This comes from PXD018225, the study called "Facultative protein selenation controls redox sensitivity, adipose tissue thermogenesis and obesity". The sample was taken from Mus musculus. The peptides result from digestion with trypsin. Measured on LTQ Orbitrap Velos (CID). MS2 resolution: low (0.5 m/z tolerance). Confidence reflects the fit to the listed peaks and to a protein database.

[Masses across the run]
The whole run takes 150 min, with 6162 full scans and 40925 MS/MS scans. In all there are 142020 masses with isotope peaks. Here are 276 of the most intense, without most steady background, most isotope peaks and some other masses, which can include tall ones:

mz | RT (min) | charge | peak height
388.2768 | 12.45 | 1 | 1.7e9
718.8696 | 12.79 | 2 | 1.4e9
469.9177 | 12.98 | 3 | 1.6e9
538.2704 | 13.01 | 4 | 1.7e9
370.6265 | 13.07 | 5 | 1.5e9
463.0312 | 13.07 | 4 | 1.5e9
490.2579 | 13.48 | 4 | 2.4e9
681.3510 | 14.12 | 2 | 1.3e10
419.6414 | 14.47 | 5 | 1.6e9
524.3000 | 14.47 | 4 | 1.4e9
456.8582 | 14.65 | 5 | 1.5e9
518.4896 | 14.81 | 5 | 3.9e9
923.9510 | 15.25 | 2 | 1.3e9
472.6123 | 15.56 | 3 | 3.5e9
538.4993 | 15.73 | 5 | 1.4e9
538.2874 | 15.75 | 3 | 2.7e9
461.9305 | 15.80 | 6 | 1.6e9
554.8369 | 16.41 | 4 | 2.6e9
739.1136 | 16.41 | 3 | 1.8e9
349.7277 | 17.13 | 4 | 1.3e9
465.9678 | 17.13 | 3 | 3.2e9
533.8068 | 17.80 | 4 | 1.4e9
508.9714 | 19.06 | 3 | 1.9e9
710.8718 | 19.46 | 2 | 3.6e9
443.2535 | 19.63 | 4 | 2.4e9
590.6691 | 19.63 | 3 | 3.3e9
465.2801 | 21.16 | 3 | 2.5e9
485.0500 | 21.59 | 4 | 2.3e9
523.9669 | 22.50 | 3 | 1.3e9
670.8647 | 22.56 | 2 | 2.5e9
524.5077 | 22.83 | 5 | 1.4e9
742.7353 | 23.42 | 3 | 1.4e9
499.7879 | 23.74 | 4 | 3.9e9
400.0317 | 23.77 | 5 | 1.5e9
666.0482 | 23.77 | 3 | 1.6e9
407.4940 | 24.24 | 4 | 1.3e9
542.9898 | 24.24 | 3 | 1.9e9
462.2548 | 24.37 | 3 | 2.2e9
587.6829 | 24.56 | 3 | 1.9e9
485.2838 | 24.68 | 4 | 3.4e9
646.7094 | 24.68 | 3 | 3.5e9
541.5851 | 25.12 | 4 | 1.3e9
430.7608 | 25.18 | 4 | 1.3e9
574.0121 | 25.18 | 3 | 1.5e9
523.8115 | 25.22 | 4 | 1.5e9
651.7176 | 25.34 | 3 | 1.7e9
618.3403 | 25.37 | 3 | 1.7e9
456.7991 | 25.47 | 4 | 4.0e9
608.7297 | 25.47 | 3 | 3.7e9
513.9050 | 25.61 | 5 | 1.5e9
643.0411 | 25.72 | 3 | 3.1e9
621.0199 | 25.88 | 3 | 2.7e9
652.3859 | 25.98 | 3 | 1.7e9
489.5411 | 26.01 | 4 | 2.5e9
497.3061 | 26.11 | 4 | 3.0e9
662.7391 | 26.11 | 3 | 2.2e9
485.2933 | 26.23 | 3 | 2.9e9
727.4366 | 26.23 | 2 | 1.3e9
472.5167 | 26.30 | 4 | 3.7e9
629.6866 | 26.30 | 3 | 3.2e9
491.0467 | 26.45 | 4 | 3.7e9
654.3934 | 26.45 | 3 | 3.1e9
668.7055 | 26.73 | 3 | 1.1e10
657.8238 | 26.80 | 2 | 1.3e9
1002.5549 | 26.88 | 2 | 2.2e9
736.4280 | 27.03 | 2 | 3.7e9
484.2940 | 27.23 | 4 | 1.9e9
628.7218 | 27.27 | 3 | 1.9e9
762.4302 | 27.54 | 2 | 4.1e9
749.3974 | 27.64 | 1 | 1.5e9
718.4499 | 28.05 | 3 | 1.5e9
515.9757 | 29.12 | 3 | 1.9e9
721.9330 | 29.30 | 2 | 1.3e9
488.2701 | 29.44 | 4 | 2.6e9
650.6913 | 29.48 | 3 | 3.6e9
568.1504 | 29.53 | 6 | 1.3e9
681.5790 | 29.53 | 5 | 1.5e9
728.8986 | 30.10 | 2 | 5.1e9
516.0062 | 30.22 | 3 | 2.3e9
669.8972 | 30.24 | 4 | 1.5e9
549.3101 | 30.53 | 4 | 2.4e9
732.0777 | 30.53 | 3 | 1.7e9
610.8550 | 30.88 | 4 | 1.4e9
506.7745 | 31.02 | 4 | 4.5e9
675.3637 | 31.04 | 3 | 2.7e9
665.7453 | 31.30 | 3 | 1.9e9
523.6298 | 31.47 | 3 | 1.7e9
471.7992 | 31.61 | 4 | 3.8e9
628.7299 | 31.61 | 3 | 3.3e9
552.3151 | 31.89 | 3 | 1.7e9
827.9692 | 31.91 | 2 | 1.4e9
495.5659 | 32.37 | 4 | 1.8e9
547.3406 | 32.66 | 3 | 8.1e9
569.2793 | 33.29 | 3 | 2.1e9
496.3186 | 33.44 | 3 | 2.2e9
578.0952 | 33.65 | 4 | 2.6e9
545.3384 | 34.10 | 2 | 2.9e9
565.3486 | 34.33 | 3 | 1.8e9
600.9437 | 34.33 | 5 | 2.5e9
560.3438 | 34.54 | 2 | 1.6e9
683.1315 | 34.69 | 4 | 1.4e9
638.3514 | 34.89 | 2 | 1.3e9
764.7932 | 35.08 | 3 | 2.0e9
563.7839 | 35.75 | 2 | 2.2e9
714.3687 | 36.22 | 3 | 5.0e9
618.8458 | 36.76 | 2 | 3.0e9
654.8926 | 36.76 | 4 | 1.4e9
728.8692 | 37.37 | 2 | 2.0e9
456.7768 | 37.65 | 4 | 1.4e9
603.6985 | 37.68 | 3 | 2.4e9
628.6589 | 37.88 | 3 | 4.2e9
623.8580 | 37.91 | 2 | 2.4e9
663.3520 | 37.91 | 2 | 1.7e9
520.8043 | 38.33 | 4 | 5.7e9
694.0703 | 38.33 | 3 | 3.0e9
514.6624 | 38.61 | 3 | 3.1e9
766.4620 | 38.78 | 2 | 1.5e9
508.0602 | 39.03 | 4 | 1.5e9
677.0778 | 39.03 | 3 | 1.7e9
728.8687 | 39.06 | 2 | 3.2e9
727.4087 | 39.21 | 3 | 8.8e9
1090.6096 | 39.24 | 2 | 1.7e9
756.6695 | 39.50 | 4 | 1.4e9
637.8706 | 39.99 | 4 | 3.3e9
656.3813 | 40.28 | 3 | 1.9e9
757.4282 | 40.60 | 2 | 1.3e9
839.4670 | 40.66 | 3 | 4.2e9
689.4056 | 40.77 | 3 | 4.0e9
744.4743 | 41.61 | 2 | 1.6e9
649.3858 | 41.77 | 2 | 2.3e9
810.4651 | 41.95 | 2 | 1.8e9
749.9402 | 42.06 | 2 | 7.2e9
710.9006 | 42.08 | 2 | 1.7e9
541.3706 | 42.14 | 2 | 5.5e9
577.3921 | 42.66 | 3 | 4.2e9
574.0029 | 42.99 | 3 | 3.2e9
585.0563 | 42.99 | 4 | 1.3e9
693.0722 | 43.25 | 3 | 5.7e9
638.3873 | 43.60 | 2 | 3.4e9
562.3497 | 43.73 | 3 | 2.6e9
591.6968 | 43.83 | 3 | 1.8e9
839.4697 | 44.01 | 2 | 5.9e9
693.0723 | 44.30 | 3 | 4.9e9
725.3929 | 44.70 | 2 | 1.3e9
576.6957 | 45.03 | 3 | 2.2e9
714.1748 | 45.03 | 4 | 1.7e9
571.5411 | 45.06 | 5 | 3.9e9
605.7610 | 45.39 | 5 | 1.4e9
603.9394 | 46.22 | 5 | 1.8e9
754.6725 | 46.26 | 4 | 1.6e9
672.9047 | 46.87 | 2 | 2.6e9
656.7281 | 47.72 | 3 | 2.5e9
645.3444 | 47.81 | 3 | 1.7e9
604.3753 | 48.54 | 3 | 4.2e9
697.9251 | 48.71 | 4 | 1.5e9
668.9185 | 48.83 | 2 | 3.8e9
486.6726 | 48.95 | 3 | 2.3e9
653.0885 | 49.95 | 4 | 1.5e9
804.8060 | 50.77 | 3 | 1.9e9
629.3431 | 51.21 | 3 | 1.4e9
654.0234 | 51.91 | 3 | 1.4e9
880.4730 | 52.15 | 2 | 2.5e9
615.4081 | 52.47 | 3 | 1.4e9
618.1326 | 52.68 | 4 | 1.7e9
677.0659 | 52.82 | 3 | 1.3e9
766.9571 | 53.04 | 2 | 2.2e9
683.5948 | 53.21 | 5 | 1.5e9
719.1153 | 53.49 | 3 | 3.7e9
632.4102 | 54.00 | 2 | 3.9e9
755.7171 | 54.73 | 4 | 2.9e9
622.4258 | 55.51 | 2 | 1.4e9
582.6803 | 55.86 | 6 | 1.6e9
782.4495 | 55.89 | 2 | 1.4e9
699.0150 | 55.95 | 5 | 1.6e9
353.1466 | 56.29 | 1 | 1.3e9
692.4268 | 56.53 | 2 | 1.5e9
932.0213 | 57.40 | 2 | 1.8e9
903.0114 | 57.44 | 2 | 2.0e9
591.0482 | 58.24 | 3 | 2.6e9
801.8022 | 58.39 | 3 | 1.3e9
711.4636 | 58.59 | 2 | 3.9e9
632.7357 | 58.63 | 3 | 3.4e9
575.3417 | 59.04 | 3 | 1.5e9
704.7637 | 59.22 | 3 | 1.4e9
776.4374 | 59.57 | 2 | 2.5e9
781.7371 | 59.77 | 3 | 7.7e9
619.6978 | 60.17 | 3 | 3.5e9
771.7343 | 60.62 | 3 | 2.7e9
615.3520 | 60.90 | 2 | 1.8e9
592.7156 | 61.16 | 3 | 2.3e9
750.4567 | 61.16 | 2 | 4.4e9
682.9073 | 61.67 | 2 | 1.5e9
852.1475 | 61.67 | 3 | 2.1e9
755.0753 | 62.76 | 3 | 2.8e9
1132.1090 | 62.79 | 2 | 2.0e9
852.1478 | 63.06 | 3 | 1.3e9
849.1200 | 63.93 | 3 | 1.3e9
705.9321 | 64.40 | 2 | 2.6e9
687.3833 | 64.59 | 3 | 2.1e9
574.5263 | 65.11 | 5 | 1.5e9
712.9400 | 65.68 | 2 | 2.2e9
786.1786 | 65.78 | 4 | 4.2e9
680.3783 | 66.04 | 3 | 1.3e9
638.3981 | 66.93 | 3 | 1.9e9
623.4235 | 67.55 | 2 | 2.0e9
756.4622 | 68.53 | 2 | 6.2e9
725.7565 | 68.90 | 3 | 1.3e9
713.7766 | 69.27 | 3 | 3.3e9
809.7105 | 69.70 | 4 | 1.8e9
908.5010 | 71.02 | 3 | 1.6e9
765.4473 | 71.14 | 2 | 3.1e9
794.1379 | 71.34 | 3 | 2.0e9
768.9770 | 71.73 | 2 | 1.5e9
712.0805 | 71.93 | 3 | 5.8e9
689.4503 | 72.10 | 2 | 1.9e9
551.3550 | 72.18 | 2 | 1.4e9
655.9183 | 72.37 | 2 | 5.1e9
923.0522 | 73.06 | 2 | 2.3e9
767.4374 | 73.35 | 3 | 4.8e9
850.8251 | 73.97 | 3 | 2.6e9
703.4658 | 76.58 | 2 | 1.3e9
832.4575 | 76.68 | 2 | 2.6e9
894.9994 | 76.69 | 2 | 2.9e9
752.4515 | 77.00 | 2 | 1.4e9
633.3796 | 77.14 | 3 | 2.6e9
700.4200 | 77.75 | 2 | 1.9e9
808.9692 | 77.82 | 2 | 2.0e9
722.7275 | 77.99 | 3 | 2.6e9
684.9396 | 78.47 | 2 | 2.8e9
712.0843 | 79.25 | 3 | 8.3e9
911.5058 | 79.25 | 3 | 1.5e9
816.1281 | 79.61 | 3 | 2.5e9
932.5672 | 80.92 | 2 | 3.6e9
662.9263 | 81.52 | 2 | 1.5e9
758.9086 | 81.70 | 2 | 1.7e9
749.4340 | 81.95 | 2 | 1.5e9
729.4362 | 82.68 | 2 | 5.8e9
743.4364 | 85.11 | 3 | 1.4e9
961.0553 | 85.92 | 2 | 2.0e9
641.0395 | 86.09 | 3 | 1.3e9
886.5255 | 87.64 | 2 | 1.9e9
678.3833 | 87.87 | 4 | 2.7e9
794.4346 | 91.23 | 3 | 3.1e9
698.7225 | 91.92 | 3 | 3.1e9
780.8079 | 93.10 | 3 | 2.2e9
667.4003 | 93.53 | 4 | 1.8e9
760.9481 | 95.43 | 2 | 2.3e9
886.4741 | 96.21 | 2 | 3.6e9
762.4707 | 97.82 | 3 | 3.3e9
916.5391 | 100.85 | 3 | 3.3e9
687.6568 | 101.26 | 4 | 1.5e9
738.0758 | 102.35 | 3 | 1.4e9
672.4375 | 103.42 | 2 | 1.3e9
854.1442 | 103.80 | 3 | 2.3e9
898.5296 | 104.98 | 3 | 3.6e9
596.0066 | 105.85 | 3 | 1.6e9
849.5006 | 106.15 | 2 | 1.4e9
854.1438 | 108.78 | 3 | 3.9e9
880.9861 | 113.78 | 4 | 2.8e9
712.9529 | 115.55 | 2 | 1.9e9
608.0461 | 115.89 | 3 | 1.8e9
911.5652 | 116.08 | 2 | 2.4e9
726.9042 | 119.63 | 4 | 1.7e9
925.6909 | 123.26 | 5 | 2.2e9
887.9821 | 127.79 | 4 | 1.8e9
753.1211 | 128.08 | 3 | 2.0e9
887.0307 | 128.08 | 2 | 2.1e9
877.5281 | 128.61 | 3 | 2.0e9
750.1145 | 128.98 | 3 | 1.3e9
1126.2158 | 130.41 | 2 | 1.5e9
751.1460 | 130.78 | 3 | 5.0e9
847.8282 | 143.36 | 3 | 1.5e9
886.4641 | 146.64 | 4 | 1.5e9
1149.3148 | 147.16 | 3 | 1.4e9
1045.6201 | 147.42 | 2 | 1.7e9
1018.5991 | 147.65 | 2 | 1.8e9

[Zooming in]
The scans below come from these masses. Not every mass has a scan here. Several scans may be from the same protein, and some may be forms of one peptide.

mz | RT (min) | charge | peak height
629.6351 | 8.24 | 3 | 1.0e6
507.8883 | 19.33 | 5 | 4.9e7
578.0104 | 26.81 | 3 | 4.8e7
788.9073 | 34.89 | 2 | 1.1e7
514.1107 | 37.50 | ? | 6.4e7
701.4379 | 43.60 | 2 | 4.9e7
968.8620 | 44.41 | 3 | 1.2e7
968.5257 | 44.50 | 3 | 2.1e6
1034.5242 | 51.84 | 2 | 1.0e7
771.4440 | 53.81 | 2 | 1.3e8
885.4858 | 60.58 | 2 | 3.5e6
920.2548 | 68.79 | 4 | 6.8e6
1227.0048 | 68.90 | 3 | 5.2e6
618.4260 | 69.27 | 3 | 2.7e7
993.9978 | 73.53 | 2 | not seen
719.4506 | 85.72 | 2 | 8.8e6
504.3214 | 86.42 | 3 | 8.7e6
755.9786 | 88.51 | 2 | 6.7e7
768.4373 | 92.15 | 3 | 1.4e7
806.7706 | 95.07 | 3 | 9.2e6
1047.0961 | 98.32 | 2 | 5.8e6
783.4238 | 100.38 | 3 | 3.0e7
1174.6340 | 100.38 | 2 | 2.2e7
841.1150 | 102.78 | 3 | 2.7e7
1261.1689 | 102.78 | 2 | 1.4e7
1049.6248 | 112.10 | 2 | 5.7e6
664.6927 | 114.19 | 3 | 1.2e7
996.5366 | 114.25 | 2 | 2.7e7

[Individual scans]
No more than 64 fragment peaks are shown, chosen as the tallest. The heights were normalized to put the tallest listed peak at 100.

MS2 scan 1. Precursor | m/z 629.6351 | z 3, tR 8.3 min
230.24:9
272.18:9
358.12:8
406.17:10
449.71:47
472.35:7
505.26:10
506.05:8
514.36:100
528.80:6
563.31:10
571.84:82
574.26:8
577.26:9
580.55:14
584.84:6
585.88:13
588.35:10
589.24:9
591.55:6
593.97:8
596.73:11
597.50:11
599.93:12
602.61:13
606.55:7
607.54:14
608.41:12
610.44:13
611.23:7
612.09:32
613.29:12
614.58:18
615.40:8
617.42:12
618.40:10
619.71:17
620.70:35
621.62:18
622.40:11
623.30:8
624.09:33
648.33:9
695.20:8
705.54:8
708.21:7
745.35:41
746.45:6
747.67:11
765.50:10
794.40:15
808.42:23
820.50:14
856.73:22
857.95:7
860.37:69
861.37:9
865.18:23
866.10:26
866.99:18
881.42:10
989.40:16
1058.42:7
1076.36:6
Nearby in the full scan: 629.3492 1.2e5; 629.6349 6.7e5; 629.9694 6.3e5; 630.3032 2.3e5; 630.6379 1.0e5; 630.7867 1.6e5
Suggested sequence: (+229.16)-QNGTDDESYGYRPR
Match confidence: near certain
Other possibilities: none close
Interpreted peaks:
* 272.18 = y2
* 358.12 = b1
* 406.17 = y6^2+
* 449.71 = y7^2+
* 472.35 = b2
* 514.36 = y8^2+
* 571.84 = y9^2+
* 574.26 = y4-17
* 591.55 = y4
* 620.70 = b9^2+
* 648.33 = y5
* 708.21 = y12^2+
* 745.35 = b5
* 746.45 = b5 M+1
* 765.50 = y13^2+
* 794.40 = y6-17
* 808.42 = b12^2+
* 856.73 = b13^2+
* 860.37 = b6
* 861.37 = b6 M+1
* 989.40 = b7
* 1058.42 = b8-18
* 1076.36 = b8

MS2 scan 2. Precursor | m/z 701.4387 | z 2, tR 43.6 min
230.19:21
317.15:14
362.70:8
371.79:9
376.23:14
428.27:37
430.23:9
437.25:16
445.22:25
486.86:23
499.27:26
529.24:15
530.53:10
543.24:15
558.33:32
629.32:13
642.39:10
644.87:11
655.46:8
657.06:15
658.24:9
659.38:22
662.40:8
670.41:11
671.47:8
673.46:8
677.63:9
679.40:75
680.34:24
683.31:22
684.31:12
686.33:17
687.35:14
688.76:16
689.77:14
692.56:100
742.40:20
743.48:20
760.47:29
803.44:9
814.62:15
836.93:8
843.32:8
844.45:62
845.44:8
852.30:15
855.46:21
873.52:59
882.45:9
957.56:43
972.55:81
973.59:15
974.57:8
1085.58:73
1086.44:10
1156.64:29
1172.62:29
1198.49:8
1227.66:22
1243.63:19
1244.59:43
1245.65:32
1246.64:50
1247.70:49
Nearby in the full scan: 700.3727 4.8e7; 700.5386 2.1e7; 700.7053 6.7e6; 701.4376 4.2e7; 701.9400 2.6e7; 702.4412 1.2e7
Suggested sequence: (+229.16)-SQLTTIVLAAR
Match confidence: near certain
Other possibilities: none close
Interpreted peaks:
* 317.15 = y3 or b1
* 428.27 = b2-17
* 430.23 = y4
* 445.22 = b2
* 529.24 = y5
* 558.33 = b3
* 642.39 = y6
* 659.38 = b4
* 692.56 = precursor-18^2+
* 742.40 = b5-18
* 743.48 = y7
* 760.47 = b5
* 844.45 = y8
* 855.46 = b6-18
* 873.52 = b6
* 957.56 = y9
* 972.55 = b7
* 973.59 = b7 M+1
* 1085.58 = y10
* 1086.44 = y10 M+1
* 1156.64 = b9
* 1227.66 = b10

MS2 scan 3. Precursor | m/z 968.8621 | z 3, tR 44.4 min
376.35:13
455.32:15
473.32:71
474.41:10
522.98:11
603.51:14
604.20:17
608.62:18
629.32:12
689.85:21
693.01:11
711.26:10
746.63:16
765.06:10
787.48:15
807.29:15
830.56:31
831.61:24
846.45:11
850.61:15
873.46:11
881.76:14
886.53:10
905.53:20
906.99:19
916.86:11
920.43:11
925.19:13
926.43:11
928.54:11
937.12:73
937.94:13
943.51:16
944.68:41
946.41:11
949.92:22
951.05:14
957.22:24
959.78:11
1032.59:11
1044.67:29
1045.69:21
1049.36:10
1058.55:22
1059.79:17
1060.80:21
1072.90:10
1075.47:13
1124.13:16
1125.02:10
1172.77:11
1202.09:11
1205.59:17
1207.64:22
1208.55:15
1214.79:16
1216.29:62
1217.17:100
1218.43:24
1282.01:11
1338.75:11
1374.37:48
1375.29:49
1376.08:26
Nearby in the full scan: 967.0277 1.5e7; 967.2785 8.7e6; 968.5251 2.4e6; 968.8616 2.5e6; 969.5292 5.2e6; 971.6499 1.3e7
Suggested sequence: (+229.16)-ANQNESSNMSFSYGLTIK(+229.16)PK(+229.16) at M+1
Match confidence: near certain
Other possibilities: none close
Interpreted peaks:
* 376.35 = y1
* 455.32 = y2-18
* 473.32 = y2
* 474.41 = y2 M+1
* 522.98 = y5^2+
* 830.56 = y3
* 873.46 = b6
* 943.51 = y4 or b7-17
* 1044.67 = y5
* 1045.69 = y5 M+1
* 1124.13 = y16^2+
* 1205.59 = b9
* 1214.79 = y7
* 1216.29 = b18^2+

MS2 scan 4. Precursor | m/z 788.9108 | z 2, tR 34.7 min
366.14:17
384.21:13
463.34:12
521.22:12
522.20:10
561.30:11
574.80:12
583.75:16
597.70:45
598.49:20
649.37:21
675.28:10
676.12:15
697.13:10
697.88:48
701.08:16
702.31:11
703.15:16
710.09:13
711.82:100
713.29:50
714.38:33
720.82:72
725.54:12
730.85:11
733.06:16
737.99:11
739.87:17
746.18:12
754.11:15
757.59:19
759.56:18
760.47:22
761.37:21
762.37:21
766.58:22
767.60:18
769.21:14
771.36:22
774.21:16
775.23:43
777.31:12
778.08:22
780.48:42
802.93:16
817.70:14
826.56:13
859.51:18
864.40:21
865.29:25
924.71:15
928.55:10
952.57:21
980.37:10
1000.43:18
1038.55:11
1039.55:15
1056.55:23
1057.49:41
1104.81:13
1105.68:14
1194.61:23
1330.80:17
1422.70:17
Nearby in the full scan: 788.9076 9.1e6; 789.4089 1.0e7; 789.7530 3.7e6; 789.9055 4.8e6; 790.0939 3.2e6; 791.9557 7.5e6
Suggested sequence: (+229.16)-AVVVDITEHC(+125.05)H
Match confidence: very likely
Other possibilities: none close
Interpreted peaks:
* 366.14 = y2-18
* 384.21 = y2
* 521.22 = y3
* 597.70 = b9^2+
* 711.82 = b10^2+
* 713.29 = b5
* 826.56 = b6
* 864.40 = y6
* 1038.55 = b8-18
* 1056.55 = b8

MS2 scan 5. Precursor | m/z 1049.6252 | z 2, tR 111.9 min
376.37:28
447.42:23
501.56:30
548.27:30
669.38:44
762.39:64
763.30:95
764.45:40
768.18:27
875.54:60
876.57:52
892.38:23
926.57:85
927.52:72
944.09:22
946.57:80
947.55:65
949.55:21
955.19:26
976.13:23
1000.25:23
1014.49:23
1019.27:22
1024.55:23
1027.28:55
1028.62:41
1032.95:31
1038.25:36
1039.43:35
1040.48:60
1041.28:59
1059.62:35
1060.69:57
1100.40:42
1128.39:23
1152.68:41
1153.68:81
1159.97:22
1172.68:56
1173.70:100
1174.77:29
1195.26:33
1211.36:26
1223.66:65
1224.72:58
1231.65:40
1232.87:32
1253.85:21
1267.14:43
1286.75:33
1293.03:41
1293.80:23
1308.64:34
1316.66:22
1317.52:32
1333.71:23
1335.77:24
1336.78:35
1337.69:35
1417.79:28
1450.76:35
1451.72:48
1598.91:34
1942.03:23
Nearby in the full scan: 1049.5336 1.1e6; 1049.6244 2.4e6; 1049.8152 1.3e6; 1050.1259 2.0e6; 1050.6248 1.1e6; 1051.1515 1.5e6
Suggested sequence: (+229.16)-SALFNLALLYSQTAK(+229.16)
Match confidence: near certain
Other possibilities: none close
Interpreted peaks:
* 376.37 = y1
* 447.42 = y2
* 548.27 = y3
* 669.38 = y10^2+
* 762.39 = b5
* 763.30 = y5
* 764.45 = y5 M+1
* 875.54 = b6
* 926.57 = y6
* 946.57 = b7
* 1040.48 = precursor-18^2+
* 1059.62 = b8
* 1152.68 = y8
* 1172.68 = b9
* 1223.66 = y9
* 1224.72 = y9 M+1
* 1335.77 = b10
* 1336.78 = y10
* 1337.69 = y10 M+1
* 1450.76 = y11

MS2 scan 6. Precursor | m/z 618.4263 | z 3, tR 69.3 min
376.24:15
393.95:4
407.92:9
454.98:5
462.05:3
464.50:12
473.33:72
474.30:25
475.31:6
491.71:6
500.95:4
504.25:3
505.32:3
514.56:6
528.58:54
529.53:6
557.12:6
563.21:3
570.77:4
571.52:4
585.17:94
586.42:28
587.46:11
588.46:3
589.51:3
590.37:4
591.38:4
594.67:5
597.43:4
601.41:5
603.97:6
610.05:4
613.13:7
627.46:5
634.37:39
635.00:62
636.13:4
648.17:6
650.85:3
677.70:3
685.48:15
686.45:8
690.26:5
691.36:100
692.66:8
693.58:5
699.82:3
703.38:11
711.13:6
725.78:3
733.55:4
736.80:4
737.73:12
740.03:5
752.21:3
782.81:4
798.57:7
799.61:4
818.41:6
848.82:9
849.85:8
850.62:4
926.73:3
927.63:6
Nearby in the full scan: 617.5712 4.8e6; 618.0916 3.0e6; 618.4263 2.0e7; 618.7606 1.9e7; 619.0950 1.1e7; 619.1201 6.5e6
Suggested sequence: (+229.16)-K(+229.16)GGLLQLVLPK(+229.16)
Match confidence: near certain
Other possibilities: none close
Interpreted peaks:
* 376.24 = y1
* 407.92 = b4^2+
* 464.50 = b5^2+
* 473.33 = y2
* 474.30 = y2 M+1
* 528.58 = b6^2+
* 585.17 = b7^2+
* 586.42 = y3
* 627.46 = b2-17
* 634.37 = b8^2+ or y10^2+
* 685.48 = y4
* 686.45 = y4 M+1
* 691.36 = b9^2+
* 798.57 = y5
* 799.61 = y5 M+1
* 927.63 = b5

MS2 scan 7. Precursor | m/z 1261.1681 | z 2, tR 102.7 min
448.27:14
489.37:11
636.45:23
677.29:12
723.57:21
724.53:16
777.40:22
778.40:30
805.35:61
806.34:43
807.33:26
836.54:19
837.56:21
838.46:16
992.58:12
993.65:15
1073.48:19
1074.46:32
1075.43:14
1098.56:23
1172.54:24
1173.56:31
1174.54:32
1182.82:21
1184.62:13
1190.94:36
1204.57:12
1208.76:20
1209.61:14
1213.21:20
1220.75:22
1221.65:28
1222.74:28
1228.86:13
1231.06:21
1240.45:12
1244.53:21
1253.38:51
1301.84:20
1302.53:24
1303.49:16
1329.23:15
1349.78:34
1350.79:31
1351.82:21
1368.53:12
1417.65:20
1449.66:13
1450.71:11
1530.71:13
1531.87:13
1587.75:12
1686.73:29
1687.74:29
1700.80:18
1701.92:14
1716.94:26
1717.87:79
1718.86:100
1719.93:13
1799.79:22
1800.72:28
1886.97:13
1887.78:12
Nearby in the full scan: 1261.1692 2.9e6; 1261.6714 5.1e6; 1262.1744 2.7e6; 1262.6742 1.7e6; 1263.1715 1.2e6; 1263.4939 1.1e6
Suggested sequence: (+229.16)-AFC(+125.05)EPGNVENNGVLSFIK(+229.16)
Match confidence: near certain
Other possibilities: none close
Interpreted peaks:
* 448.27 = b2
* 489.37 = y2
* 636.45 = y3
* 723.57 = y4
* 777.40 = a4
* 805.35 = b4
* 836.54 = y5
* 992.58 = y7
* 1073.48 = b7
* 1172.54 = b8
* 1220.75 = y9
* 1349.78 = y10
* 1350.79 = y10 M+1
* 1716.94 = y14

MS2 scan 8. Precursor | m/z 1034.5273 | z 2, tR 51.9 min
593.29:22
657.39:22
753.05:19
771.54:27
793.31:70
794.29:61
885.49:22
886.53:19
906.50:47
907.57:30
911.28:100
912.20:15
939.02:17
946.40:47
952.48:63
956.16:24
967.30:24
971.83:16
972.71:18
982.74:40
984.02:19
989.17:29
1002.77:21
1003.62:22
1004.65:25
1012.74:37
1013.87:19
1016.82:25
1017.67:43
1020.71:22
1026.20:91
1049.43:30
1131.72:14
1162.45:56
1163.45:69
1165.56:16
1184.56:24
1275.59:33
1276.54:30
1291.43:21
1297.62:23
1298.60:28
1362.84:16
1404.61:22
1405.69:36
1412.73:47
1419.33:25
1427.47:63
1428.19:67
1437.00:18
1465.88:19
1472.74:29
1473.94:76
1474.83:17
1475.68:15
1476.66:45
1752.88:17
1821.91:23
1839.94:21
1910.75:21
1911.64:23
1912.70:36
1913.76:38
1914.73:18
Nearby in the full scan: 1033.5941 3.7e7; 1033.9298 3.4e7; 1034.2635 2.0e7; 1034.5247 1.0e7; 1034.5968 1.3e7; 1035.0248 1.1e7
Suggested sequence: (+229.16)-SFEAEINYNNPLGTGGR
Match confidence: near certain
Other possibilities: none close
Interpreted peaks:
* 593.29 = b3
* 657.39 = y7
* 771.54 = y8
* 793.31 = b5
* 885.49 = y9
* 906.50 = b6
* 907.57 = b6 M+1
* 1003.62 = b7-17
* 1020.71 = b7
* 1162.45 = y11
* 1165.56 = b8-18
* 1275.59 = y12
* 1276.54 = y12 M+1
* 1297.62 = b9
* 1404.61 = y13

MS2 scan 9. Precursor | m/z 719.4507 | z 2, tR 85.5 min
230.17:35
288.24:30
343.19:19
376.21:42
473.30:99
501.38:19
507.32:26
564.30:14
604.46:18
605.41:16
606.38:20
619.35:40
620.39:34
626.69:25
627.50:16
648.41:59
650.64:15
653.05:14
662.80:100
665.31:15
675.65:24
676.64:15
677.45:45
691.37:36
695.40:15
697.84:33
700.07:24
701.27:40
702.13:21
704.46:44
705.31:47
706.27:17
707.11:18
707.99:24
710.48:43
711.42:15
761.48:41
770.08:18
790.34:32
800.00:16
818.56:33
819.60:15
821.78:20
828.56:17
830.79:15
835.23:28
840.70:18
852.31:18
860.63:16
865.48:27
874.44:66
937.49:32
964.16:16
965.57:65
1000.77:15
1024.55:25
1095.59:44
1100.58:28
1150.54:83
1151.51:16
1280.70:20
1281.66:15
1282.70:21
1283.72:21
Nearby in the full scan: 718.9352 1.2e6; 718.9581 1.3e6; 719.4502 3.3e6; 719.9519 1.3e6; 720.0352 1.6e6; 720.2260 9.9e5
Suggested sequence: (+229.16)-IASFLGFPK(+229.16)
Match confidence: near certain
Other possibilities: none close
Interpreted peaks:
* 343.19 = b1
* 376.21 = y1
* 473.30 = y2 or a3
* 501.38 = b3
* 648.41 = b4
* 677.45 = y4
* 710.48 = precursor-18^2+
* 761.48 = b5
* 790.34 = y5
* 818.56 = b6
* 819.60 = b6 M+1
* 937.49 = y6
* 965.57 = b7
* 1024.55 = y7
* 1095.59 = y8

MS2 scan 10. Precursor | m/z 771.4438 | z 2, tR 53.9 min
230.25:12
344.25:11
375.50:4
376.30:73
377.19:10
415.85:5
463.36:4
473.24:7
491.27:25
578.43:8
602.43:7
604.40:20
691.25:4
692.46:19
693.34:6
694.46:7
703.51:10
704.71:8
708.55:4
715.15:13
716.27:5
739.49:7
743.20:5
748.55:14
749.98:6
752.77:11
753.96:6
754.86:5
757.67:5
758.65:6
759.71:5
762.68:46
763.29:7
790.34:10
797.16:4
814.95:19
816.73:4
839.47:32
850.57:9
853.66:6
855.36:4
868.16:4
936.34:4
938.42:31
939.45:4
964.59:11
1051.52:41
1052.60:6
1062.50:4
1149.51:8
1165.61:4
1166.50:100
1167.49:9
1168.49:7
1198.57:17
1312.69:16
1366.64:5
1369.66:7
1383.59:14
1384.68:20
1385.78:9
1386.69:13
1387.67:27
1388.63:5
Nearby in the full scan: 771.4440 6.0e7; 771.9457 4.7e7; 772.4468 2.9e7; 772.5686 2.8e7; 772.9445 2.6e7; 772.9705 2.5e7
Suggested sequence: (+229.16)-NFSNFVLDK(+229.16)
Match confidence: near certain
Other possibilities: none close
Interpreted peaks:
* 344.25 = b1
* 376.30 = y1
* 377.19 = y1 M+1
* 463.36 = a2
* 491.27 = y2 or b2
* 578.43 = b3
* 604.40 = y3
* 692.46 = b4
* 693.34 = b4 M+1
* 703.51 = y4
* 762.68 = precursor-18^2+
* 839.47 = b5
* 850.57 = y5
* 938.42 = b6
* 939.45 = b6 M+1
* 964.59 = y6
* 1051.52 = y7
* 1052.60 = y7 M+1
* 1149.51 = b8-17
* 1166.50 = b8
* 1167.49 = b8 M+1
* 1198.57 = y8

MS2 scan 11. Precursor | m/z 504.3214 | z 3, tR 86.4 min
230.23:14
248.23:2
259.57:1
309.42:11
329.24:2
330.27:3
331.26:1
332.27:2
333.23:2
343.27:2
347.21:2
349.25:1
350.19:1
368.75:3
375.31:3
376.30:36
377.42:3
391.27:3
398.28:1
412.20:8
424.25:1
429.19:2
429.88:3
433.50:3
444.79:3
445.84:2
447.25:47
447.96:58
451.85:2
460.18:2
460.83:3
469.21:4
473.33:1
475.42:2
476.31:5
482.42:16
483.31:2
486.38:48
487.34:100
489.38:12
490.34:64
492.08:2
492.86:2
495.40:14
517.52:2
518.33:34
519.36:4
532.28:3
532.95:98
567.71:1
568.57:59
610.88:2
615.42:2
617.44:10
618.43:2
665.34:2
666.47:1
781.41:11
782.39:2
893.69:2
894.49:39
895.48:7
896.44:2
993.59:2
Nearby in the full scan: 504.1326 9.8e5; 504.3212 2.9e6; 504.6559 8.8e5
Suggested sequence: (+229.16)-IPC(+125.05)LIVAAK(+229.16)
Match confidence: near certain
Other possibilities: none close
Interpreted peaks:
* 309.42 = y4^2+
* 376.30 = y1
* 377.42 = y1 M+1
* 391.27 = b4^2+
* 412.20 = a2
* 447.25 = y2
* 447.96 = b5^2+
* 518.33 = y3
* 519.36 = y3 M+1
* 532.95 = b7^2+
* 568.57 = b8^2+
* 617.44 = y4
* 618.43 = y4 M+1
* 781.41 = b4
* 782.39 = b4 M+1
* 894.49 = b5
* 895.48 = b5 M+1
* 993.59 = b6

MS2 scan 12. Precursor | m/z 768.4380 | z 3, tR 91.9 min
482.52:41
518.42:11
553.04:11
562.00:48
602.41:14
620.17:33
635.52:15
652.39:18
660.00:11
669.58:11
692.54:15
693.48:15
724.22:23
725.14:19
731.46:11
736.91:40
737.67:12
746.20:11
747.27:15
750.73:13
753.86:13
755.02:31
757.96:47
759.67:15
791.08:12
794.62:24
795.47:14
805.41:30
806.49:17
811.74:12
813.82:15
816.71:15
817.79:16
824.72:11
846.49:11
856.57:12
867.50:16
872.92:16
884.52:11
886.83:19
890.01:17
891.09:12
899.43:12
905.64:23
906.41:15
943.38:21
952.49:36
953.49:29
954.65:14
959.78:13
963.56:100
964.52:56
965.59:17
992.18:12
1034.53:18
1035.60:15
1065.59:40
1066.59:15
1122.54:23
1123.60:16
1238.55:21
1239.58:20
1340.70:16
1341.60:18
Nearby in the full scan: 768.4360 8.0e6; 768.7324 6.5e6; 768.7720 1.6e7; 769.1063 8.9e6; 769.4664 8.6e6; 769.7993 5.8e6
Suggested sequence: (+229.16)-FLNSGGFIGFAPTIHQIVR
Match confidence: very likely
Other possibilities: none close
Interpreted peaks:
* 482.52 = y8^2+
* 562.00 = b9^2+
* 620.17 = y11^2+
* 635.52 = b10^2+
* 652.39 = y5
* 805.41 = b6
* 806.49 = b6 M+1
* 952.49 = b7
* 963.56 = y8
* 964.52 = y8 M+1
* 1034.53 = y9
* 1035.60 = y9 M+1
* 1065.59 = b8
* 1066.59 = b8 M+1
* 1122.54 = b9
* 1123.60 = b9 M+1
* 1340.70 = b11

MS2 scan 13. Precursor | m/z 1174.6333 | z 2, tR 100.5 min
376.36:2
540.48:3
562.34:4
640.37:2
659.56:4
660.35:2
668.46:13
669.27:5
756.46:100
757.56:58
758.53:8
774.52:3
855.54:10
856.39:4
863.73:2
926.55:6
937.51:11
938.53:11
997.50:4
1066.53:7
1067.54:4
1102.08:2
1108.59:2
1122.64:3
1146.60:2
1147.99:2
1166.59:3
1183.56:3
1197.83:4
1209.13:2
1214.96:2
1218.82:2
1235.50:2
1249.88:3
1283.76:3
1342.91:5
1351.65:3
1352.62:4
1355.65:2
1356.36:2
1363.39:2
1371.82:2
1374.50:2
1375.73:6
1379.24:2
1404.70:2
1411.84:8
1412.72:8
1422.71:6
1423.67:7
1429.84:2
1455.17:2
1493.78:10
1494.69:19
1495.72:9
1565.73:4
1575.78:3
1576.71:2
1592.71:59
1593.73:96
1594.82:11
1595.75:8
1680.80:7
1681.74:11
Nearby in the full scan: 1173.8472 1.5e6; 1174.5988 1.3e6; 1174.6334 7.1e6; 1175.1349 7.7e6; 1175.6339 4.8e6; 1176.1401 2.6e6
Suggested sequence: (+229.16)-YFQPGDEVWAAVPPWK(+229.16)
Match confidence: near certain
Other possibilities: none close
Interpreted peaks:
* 376.36 = y1
* 562.34 = y2
* 640.37 = a3
* 659.56 = y3
* 668.46 = b3
* 669.27 = b3 M+1
* 756.46 = y4
* 757.56 = y4 M+1
* 855.54 = y5
* 856.39 = y5 M+1
* 926.55 = y6
* 937.51 = b6
* 997.50 = y7
* 1066.53 = b7
* 1067.54 = b7 M+1
* 1351.65 = b9
* 1404.70 = b10-18
* 1411.84 = y10
* 1412.72 = y10 M+1
* 1422.71 = b10
* 1493.78 = b11
* 1575.78 = b12-17
* 1576.71 = b12-17 M+1
* 1592.71 = b12

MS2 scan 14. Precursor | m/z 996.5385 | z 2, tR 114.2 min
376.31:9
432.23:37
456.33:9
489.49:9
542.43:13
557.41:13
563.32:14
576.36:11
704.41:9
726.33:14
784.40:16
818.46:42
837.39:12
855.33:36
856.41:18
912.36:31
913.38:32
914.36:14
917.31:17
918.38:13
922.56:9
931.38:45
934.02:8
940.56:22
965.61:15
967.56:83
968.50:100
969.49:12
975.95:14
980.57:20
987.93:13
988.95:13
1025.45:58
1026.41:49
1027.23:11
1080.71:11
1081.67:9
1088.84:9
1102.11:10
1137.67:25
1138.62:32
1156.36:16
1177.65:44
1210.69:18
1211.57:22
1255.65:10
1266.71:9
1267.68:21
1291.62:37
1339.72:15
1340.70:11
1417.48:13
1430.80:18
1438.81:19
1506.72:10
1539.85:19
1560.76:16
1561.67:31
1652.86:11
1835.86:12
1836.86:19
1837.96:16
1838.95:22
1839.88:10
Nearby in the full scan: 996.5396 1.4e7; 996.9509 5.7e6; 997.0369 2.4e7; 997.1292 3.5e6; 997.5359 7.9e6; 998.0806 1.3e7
Suggested sequence: (+229.16)-SDMYEGLPFFSK(+229.16)L
Match confidence: near certain
Other possibilities: none close
Interpreted peaks:
* 432.23 = b2
* 563.32 = b3
* 576.36 = y3
* 726.33 = b4
* 837.39 = b5-18
* 855.33 = b5
* 856.41 = b5 M+1
* 912.36 = b6
* 967.56 = y6
* 1025.45 = b7
* 1080.71 = y7
* 1081.67 = y7 M+1
* 1137.67 = y8
* 1266.71 = y9
* 1560.76 = y11

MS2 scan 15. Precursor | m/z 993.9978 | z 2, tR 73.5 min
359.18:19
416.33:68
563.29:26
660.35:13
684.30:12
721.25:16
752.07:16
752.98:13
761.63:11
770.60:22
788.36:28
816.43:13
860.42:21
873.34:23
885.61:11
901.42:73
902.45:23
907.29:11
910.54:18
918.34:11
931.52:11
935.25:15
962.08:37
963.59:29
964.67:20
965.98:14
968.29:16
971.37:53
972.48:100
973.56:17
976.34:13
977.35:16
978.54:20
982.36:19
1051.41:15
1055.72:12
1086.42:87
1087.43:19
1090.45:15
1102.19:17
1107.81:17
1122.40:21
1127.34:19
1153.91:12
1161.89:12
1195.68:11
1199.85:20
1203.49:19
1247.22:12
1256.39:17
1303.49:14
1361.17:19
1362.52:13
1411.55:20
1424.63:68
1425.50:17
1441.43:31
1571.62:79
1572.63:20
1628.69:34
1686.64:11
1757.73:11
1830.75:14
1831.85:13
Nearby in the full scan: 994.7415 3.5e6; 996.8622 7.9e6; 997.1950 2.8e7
Suggested sequence: (+229.16)-ADFPAGIPEC(+125.05)GTDALR
Match confidence: near certain
Other possibilities: none close
Interpreted peaks:
* 359.18 = y3
* 416.33 = b2
* 563.29 = b3
* 660.35 = b4
* 788.36 = b6
* 860.42 = y7
* 901.42 = b7
* 902.45 = b7 M+1
* 971.37 = y8-18
* 1086.42 = y9
* 1087.43 = y9 M+1
* 1424.63 = y13
* 1425.50 = y13 M+1
* 1571.62 = y14
* 1572.63 = y14 M+1
* 1628.69 = b13
* 1686.64 = y15

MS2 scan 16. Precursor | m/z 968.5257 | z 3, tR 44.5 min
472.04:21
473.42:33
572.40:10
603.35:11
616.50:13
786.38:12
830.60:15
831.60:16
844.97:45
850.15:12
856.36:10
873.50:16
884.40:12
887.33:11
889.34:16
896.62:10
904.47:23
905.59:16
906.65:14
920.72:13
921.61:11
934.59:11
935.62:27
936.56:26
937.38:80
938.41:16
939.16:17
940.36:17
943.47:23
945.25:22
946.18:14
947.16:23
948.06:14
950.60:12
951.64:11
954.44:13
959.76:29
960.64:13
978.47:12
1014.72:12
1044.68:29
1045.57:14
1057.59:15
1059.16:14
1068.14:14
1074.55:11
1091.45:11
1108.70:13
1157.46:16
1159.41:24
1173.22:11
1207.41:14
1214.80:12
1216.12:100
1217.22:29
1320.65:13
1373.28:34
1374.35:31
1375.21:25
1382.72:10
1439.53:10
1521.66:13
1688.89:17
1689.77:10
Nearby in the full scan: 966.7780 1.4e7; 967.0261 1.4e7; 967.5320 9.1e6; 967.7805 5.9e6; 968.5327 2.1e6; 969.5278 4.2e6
Suggested sequence: (+229.16)-ANQNESSNMSFSYGLTIK(+229.16)PK(+229.16)
Match confidence: near certain
Other possibilities: none close
Interpreted peaks:
* 473.42 = y2
* 786.38 = b5
* 830.60 = y3
* 844.97 = b13^2+
* 850.15 = y11^2+
* 856.36 = b6-17
* 873.50 = b6
* 943.47 = y4 or b7-17
* 1044.68 = y5
* 1045.57 = y5 M+1
* 1074.55 = b8
* 1214.80 = y7
* 1216.12 = b18^2+
* 1439.53 = b11

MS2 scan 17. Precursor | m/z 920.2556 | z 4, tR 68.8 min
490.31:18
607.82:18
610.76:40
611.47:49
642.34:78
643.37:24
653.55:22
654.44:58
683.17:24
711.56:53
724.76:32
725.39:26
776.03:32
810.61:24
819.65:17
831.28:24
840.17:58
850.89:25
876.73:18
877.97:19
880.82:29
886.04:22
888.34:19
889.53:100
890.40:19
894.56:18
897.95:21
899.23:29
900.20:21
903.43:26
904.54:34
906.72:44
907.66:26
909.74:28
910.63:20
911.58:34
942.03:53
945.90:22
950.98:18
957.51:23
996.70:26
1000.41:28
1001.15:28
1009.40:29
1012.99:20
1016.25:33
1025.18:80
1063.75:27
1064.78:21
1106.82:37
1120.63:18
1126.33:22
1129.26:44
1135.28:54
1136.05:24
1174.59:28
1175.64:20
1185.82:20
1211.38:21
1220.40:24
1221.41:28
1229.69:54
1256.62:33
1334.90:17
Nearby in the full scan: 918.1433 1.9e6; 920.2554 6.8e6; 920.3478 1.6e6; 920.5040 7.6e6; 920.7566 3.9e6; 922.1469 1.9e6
Suggested sequence: (+229.16)-AGGAGVPAFYTSTGYGTLVQEGGSPIK(+229.16)YNK(+229.16)
Match confidence: near certain
Other possibilities: none close
Interpreted peaks:
* 490.31 = y2
* 642.34 = b6
* 643.37 = b6 M+1
* 653.55 = y3
* 654.44 = y7^2+
* 683.17 = y8^2+
* 776.03 = y10^2+
* 810.61 = b8
* 840.17 = y11^2+
* 889.53 = y12^2+
* 894.56 = b17^2+
* 942.03 = b18-18^2+
* 957.51 = b9
* 996.70 = y14^2+
* 1000.41 = b19^2+
* 1025.18 = y15^2+
* 1106.82 = y16^2+
* 1120.63 = b10
* 1129.26 = b21^2+
* 1135.28 = y17^2+
* 1185.82 = y18^2+
* 1334.90 = b26^2+

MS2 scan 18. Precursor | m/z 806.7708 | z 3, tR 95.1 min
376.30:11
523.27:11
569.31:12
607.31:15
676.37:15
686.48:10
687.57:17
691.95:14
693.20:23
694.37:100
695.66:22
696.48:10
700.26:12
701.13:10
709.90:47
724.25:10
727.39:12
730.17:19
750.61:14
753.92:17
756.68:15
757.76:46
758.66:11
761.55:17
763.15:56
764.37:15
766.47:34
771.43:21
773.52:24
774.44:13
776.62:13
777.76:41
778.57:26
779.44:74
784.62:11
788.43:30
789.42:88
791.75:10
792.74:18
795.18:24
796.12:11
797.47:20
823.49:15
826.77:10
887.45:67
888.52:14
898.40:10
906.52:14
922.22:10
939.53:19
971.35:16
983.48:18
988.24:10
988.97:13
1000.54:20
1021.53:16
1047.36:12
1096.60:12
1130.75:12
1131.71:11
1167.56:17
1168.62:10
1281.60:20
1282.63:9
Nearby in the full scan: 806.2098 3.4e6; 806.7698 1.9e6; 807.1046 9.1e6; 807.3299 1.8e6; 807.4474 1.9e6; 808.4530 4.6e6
Suggested sequence: (+229.16)-FGESFSVLANHINSYFK(+229.16)
Match confidence: near certain
Other possibilities: none close
Interpreted peaks:
* 376.30 = y1
* 523.27 = y2
* 569.31 = y7^2+
* 686.48 = y3
* 709.90 = b11^2+
* 766.47 = b12^2+
* 773.52 = y4
* 774.44 = y4 M+1
* 779.44 = b5-18
* 797.47 = b5
* 823.49 = b13^2+
* 887.45 = y5
* 888.52 = y5 M+1
* 939.53 = b15-18^2+
* 983.48 = b7
* 1000.54 = y6
* 1021.53 = y16^2+
* 1096.60 = b8
* 1167.56 = b9
* 1168.62 = b9 M+1
* 1281.60 = b10
* 1282.63 = b10 M+1

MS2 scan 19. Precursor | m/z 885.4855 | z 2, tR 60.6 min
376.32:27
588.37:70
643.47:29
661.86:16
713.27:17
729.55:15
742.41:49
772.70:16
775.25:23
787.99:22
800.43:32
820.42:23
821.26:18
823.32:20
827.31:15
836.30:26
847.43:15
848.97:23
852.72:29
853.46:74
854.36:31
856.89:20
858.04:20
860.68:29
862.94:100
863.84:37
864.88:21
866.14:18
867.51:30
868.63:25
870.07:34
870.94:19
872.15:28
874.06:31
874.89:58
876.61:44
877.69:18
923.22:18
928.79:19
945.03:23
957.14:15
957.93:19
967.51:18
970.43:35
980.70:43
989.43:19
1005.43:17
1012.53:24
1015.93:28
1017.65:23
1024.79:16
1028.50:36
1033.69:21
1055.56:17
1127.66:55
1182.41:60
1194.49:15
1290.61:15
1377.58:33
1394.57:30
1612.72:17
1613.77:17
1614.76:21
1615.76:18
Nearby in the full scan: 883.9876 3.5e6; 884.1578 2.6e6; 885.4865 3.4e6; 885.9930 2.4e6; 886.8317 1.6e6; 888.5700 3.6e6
Suggested sequence: (+229.16)-YSYVC(+125.05)PDLVK(+229.16)
Match confidence: near certain
Other possibilities: none close
Interpreted peaks:
* 376.32 = y1
* 588.37 = y3
* 643.47 = b3
* 742.41 = b4
* 800.43 = y5
* 876.61 = precursor-18^2+
* 970.43 = b5
* 1028.50 = y6
* 1127.66 = y7
* 1182.41 = b7
* 1290.61 = y8
* 1377.58 = y9
* 1394.57 = b9

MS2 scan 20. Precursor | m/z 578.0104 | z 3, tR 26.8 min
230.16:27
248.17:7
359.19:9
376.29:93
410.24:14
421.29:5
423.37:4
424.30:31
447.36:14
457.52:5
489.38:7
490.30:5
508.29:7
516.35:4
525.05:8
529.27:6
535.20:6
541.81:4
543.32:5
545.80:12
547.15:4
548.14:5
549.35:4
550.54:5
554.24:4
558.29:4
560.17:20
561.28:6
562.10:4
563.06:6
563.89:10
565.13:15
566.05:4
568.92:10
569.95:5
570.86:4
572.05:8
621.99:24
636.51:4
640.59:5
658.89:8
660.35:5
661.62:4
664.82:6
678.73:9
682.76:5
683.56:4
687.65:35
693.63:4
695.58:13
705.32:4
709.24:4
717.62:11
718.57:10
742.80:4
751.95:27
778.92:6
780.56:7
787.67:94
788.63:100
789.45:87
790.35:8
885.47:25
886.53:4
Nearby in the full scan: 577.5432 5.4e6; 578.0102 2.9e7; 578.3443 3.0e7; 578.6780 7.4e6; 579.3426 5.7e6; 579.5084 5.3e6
Suggested sequence: (+229.16)-EMK(+229.16)PAC(+125.05)IK(+229.16)
Match confidence: near certain
Other possibilities: none close
Interpreted peaks:
* 359.19 = b1
* 376.29 = y1
* 424.30 = b3^2+
* 489.38 = y2
* 508.29 = b5^2+
* 572.05 = precursor-18^3+
* 621.99 = y6^2+
* 687.65 = y7^2+
* 788.63 = y4
* 885.47 = y5
* 886.53 = y5 M+1

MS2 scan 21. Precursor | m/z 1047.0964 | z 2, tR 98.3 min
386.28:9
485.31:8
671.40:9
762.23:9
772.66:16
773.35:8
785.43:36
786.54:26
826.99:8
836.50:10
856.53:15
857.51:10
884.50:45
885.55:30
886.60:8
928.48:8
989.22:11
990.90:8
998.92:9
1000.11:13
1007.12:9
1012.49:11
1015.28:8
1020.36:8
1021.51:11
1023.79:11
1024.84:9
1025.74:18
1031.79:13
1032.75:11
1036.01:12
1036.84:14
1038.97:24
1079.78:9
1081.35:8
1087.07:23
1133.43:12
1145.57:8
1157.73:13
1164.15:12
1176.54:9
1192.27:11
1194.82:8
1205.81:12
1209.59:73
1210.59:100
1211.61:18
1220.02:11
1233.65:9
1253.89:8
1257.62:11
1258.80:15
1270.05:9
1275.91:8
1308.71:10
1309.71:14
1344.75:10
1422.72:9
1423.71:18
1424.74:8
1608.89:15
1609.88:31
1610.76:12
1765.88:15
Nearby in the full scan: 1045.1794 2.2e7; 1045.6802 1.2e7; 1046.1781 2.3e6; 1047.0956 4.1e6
Suggested sequence: (+229.16)-VGVWNVPYISQAYVIR
Match confidence: very likely
Other possibilities: none close
Interpreted peaks:
* 386.28 = b2
* 485.31 = b3
* 671.40 = b4
* 785.43 = b5
* 836.50 = y7
* 856.53 = a6
* 884.50 = b6
* 885.55 = b6 M+1
* 1209.59 = y10
* 1257.62 = b9
* 1308.71 = y11
* 1344.75 = b10
* 1422.72 = y12
* 1608.89 = y13

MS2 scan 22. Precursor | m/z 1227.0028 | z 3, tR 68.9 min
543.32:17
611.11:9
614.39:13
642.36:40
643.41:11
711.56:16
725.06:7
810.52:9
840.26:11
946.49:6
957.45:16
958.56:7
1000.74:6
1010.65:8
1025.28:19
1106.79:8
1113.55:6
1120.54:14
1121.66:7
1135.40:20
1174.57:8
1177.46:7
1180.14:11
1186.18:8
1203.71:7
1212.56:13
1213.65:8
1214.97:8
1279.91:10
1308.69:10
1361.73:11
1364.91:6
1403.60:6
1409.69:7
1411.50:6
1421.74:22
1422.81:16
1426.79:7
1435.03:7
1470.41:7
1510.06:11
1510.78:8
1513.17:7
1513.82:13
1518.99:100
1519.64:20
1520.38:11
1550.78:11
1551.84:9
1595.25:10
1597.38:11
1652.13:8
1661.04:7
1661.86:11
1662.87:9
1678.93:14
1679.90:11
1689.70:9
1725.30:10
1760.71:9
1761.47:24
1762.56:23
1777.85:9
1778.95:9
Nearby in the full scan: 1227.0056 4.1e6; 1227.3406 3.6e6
Against scan 17, the neutral mass is about 0.99 Da heavier. The peaks in common include scan 17's b6, b8, b9, b10, b19^2+, y17^2+ and y18^2+.
Suggested sequence: (+229.16)-AGGAGVPAFYTSTGYGTLVQ(+0.98)EGGSPIK(+229.16)YNK(+229.16)
Match confidence: toss-up
Other possibilities: (+229.16)-AGGAGVPAFYTSTGYGTLVQEGGSPIK(+229.16)YNK(+229.16) at M+1 (long shot)
A deamidated peptide is hard to tell from a heavier isotope of the unmodified one.
Interpreted peaks (best match):
* 543.32 = b5
* 642.36 = b6
* 643.41 = b6 M+1
* 711.56 = y9^2+
* 810.52 = b8
* 946.49 = y13^2+
* 957.45 = b9
* 958.56 = b9 M+1
* 1000.74 = b19^2+
* 1010.65 = y4
* 1120.54 = b10
* 1121.66 = b10 M+1
* 1135.40 = y17^2+
* 1186.18 = y18^2+
* 1308.69 = b12
* 1361.73 = y21^2+
* 1364.91 = y8
* 1409.69 = b13
* 1421.74 = y9
* 1422.81 = y9 M+1
* 1513.82 = b27^2+
* 1518.99 = y24^2+
* 1550.78 = y10
* 1551.84 = y10 M+1
* 1595.25 = b28^2+
* 1597.38 = y26^2+
* 1661.86 = y11-18 or y28^2+
* 1679.90 = y11
* 1689.70 = y29^2+
* 1778.95 = y12

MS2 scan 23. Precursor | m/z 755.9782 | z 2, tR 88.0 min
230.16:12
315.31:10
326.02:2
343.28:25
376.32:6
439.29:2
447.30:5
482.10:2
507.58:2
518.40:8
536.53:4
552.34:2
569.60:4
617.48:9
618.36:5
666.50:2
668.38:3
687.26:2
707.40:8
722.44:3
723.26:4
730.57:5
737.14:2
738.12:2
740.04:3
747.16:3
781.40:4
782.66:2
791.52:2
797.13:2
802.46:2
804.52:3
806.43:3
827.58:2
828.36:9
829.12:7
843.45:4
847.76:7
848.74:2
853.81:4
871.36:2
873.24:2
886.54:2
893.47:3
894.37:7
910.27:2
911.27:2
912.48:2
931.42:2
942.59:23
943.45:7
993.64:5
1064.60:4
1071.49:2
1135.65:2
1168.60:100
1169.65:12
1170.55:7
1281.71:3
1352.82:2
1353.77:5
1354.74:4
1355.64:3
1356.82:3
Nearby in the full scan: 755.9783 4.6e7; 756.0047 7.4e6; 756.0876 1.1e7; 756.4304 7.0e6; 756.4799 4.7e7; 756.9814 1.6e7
Same neutral mass as scan 11, in a different charge state, but 2 min later. Shared peaks include scan 11's b4, b6, y1, y2, y3 and y4.
Suggested sequence: (+229.16)-IPC(+125.05)LIVAAK(+229.16)
Match confidence: near certain
Other possibilities: none close
Interpreted peaks:
* 315.31 = a1
* 343.28 = b1
* 376.32 = y1
* 447.30 = y2
* 518.40 = y3
* 536.53 = y7^2+
* 617.48 = y4
* 668.38 = b3
* 730.57 = y5
* 747.16 = precursor-18^2+
* 781.40 = b4
* 993.64 = b6
* 1064.60 = b7
* 1135.65 = b8
* 1168.60 = y8
* 1169.65 = y8 M+1

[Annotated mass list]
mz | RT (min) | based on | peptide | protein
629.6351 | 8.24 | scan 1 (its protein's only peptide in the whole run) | (+229.16)-QNGTDDESYGYRPR | Fryl (rests on one peptide)
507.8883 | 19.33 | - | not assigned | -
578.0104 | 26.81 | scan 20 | (+229.16)-EMK(+229.16)PAC(+125.05)IK(+229.16) | Rhot1
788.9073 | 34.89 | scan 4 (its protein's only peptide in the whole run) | (+229.16)-AVVVDITEHC(+125.05)H | Slc31a1 (rests on one peptide)
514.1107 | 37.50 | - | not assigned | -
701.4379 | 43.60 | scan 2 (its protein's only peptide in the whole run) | (+229.16)-SQLTTIVLAAR | Tmem165 (rests on one peptide)
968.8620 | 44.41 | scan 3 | (+229.16)-ANQNESSNMSFSYGLTIK(+229.16)PK(+229.16) at M+1 | Cyp1b1
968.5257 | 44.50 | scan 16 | (+229.16)-ANQNESSNMSFSYGLTIK(+229.16)PK(+229.16) | Cyp1b1
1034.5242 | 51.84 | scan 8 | (+229.16)-SFEAEINYNNPLGTGGR | Usp19
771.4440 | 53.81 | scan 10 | (+229.16)-NFSNFVLDK(+229.16) | Cyp1b1
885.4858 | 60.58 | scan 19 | (+229.16)-YSYVC(+125.05)PDLVK(+229.16) | Actr3
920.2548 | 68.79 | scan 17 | (+229.16)-AGGAGVPAFYTSTGYGTLVQEGGSPIK(+229.16)YNK(+229.16) | Oxct1
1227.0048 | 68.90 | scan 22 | (+229.16)-AGGAGVPAFYTSTGYGTLVQ(+0.98)EGGSPIK(+229.16)YNK(+229.16) (uncertain) | Oxct1
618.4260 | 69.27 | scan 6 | (+229.16)-K(+229.16)GGLLQLVLPK(+229.16) | Usp19
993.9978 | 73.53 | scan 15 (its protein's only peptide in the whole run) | (+229.16)-ADFPAGIPEC(+125.05)GTDALR | Vars1 (rests on one peptide)
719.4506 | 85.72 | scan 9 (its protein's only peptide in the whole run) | (+229.16)-IASFLGFPK(+229.16) | Parp14 (rests on one peptide)
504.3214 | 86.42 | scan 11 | (+229.16)-IPC(+125.05)LIVAAK(+229.16) | Rhot1
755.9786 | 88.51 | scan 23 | (+229.16)-IPC(+125.05)LIVAAK(+229.16) | Rhot1
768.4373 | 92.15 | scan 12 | (+229.16)-FLNSGGFIGFAPTIHQIVR | Plod3
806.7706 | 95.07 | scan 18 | (+229.16)-FGESFSVLANHINSYFK(+229.16) | Pnpla8
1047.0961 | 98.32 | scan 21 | (+229.16)-VGVWNVPYISQAYVIR | Plod3
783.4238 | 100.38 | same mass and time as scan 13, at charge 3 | (+229.16)-YFQPGDEVWAAVPPWK(+229.16) | Rtn4ip1
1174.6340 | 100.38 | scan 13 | (+229.16)-YFQPGDEVWAAVPPWK(+229.16) | Rtn4ip1
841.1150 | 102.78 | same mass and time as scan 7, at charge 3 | (+229.16)-AFC(+125.05)EPGNVENNGVLSFIK(+229.16) | Yars1
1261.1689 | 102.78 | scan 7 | (+229.16)-AFC(+125.05)EPGNVENNGVLSFIK(+229.16) | Yars1
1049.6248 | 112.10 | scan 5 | (+229.16)-SALFNLALLYSQTAK(+229.16) | Tmtc3
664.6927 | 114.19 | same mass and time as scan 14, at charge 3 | (+229.16)-SDMYEGLPFFSK(+229.16)L | Pnpla8
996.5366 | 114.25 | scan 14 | (+229.16)-SDMYEGLPFFSK(+229.16)L | Pnpla8

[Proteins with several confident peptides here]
- Scans 3, 10 and 16: 2 peptides of Cytochrome P450 1B1 (Cyp1b1, Q64429). These scans cover residues 267-275 and 495-514 of its 543 residues.
- Scans 6 and 8: 2 peptides of Ubiquitin carboxyl-terminal hydrolase 19 (Usp19, Q3UJD6). These scans cover residues 119-129 and 571-587 of its 1360 residues.
- Scans 11, 20 and 23: 2 peptides of Mitochondrial Rho GTPase 1 (Rhot1, Q8BG51). These scans cover residues 193-200 and 533-541 of its 631 residues.
- Scans 12 and 21: 2 peptides of Multifunctional procollagen lysine hydroxylase and glycosyltransferase LH3 (Plod3, Q9R0E1). These scans cover residues 166-184 and 456-471 of its 741 residues.
- Scans 14 and 18: 2 peptides of Calcium-independent phospholipase A2-gamma (Pnpla8, Q8K1N1). These scans cover residues 198-214 and 764-776 of its 776 residues.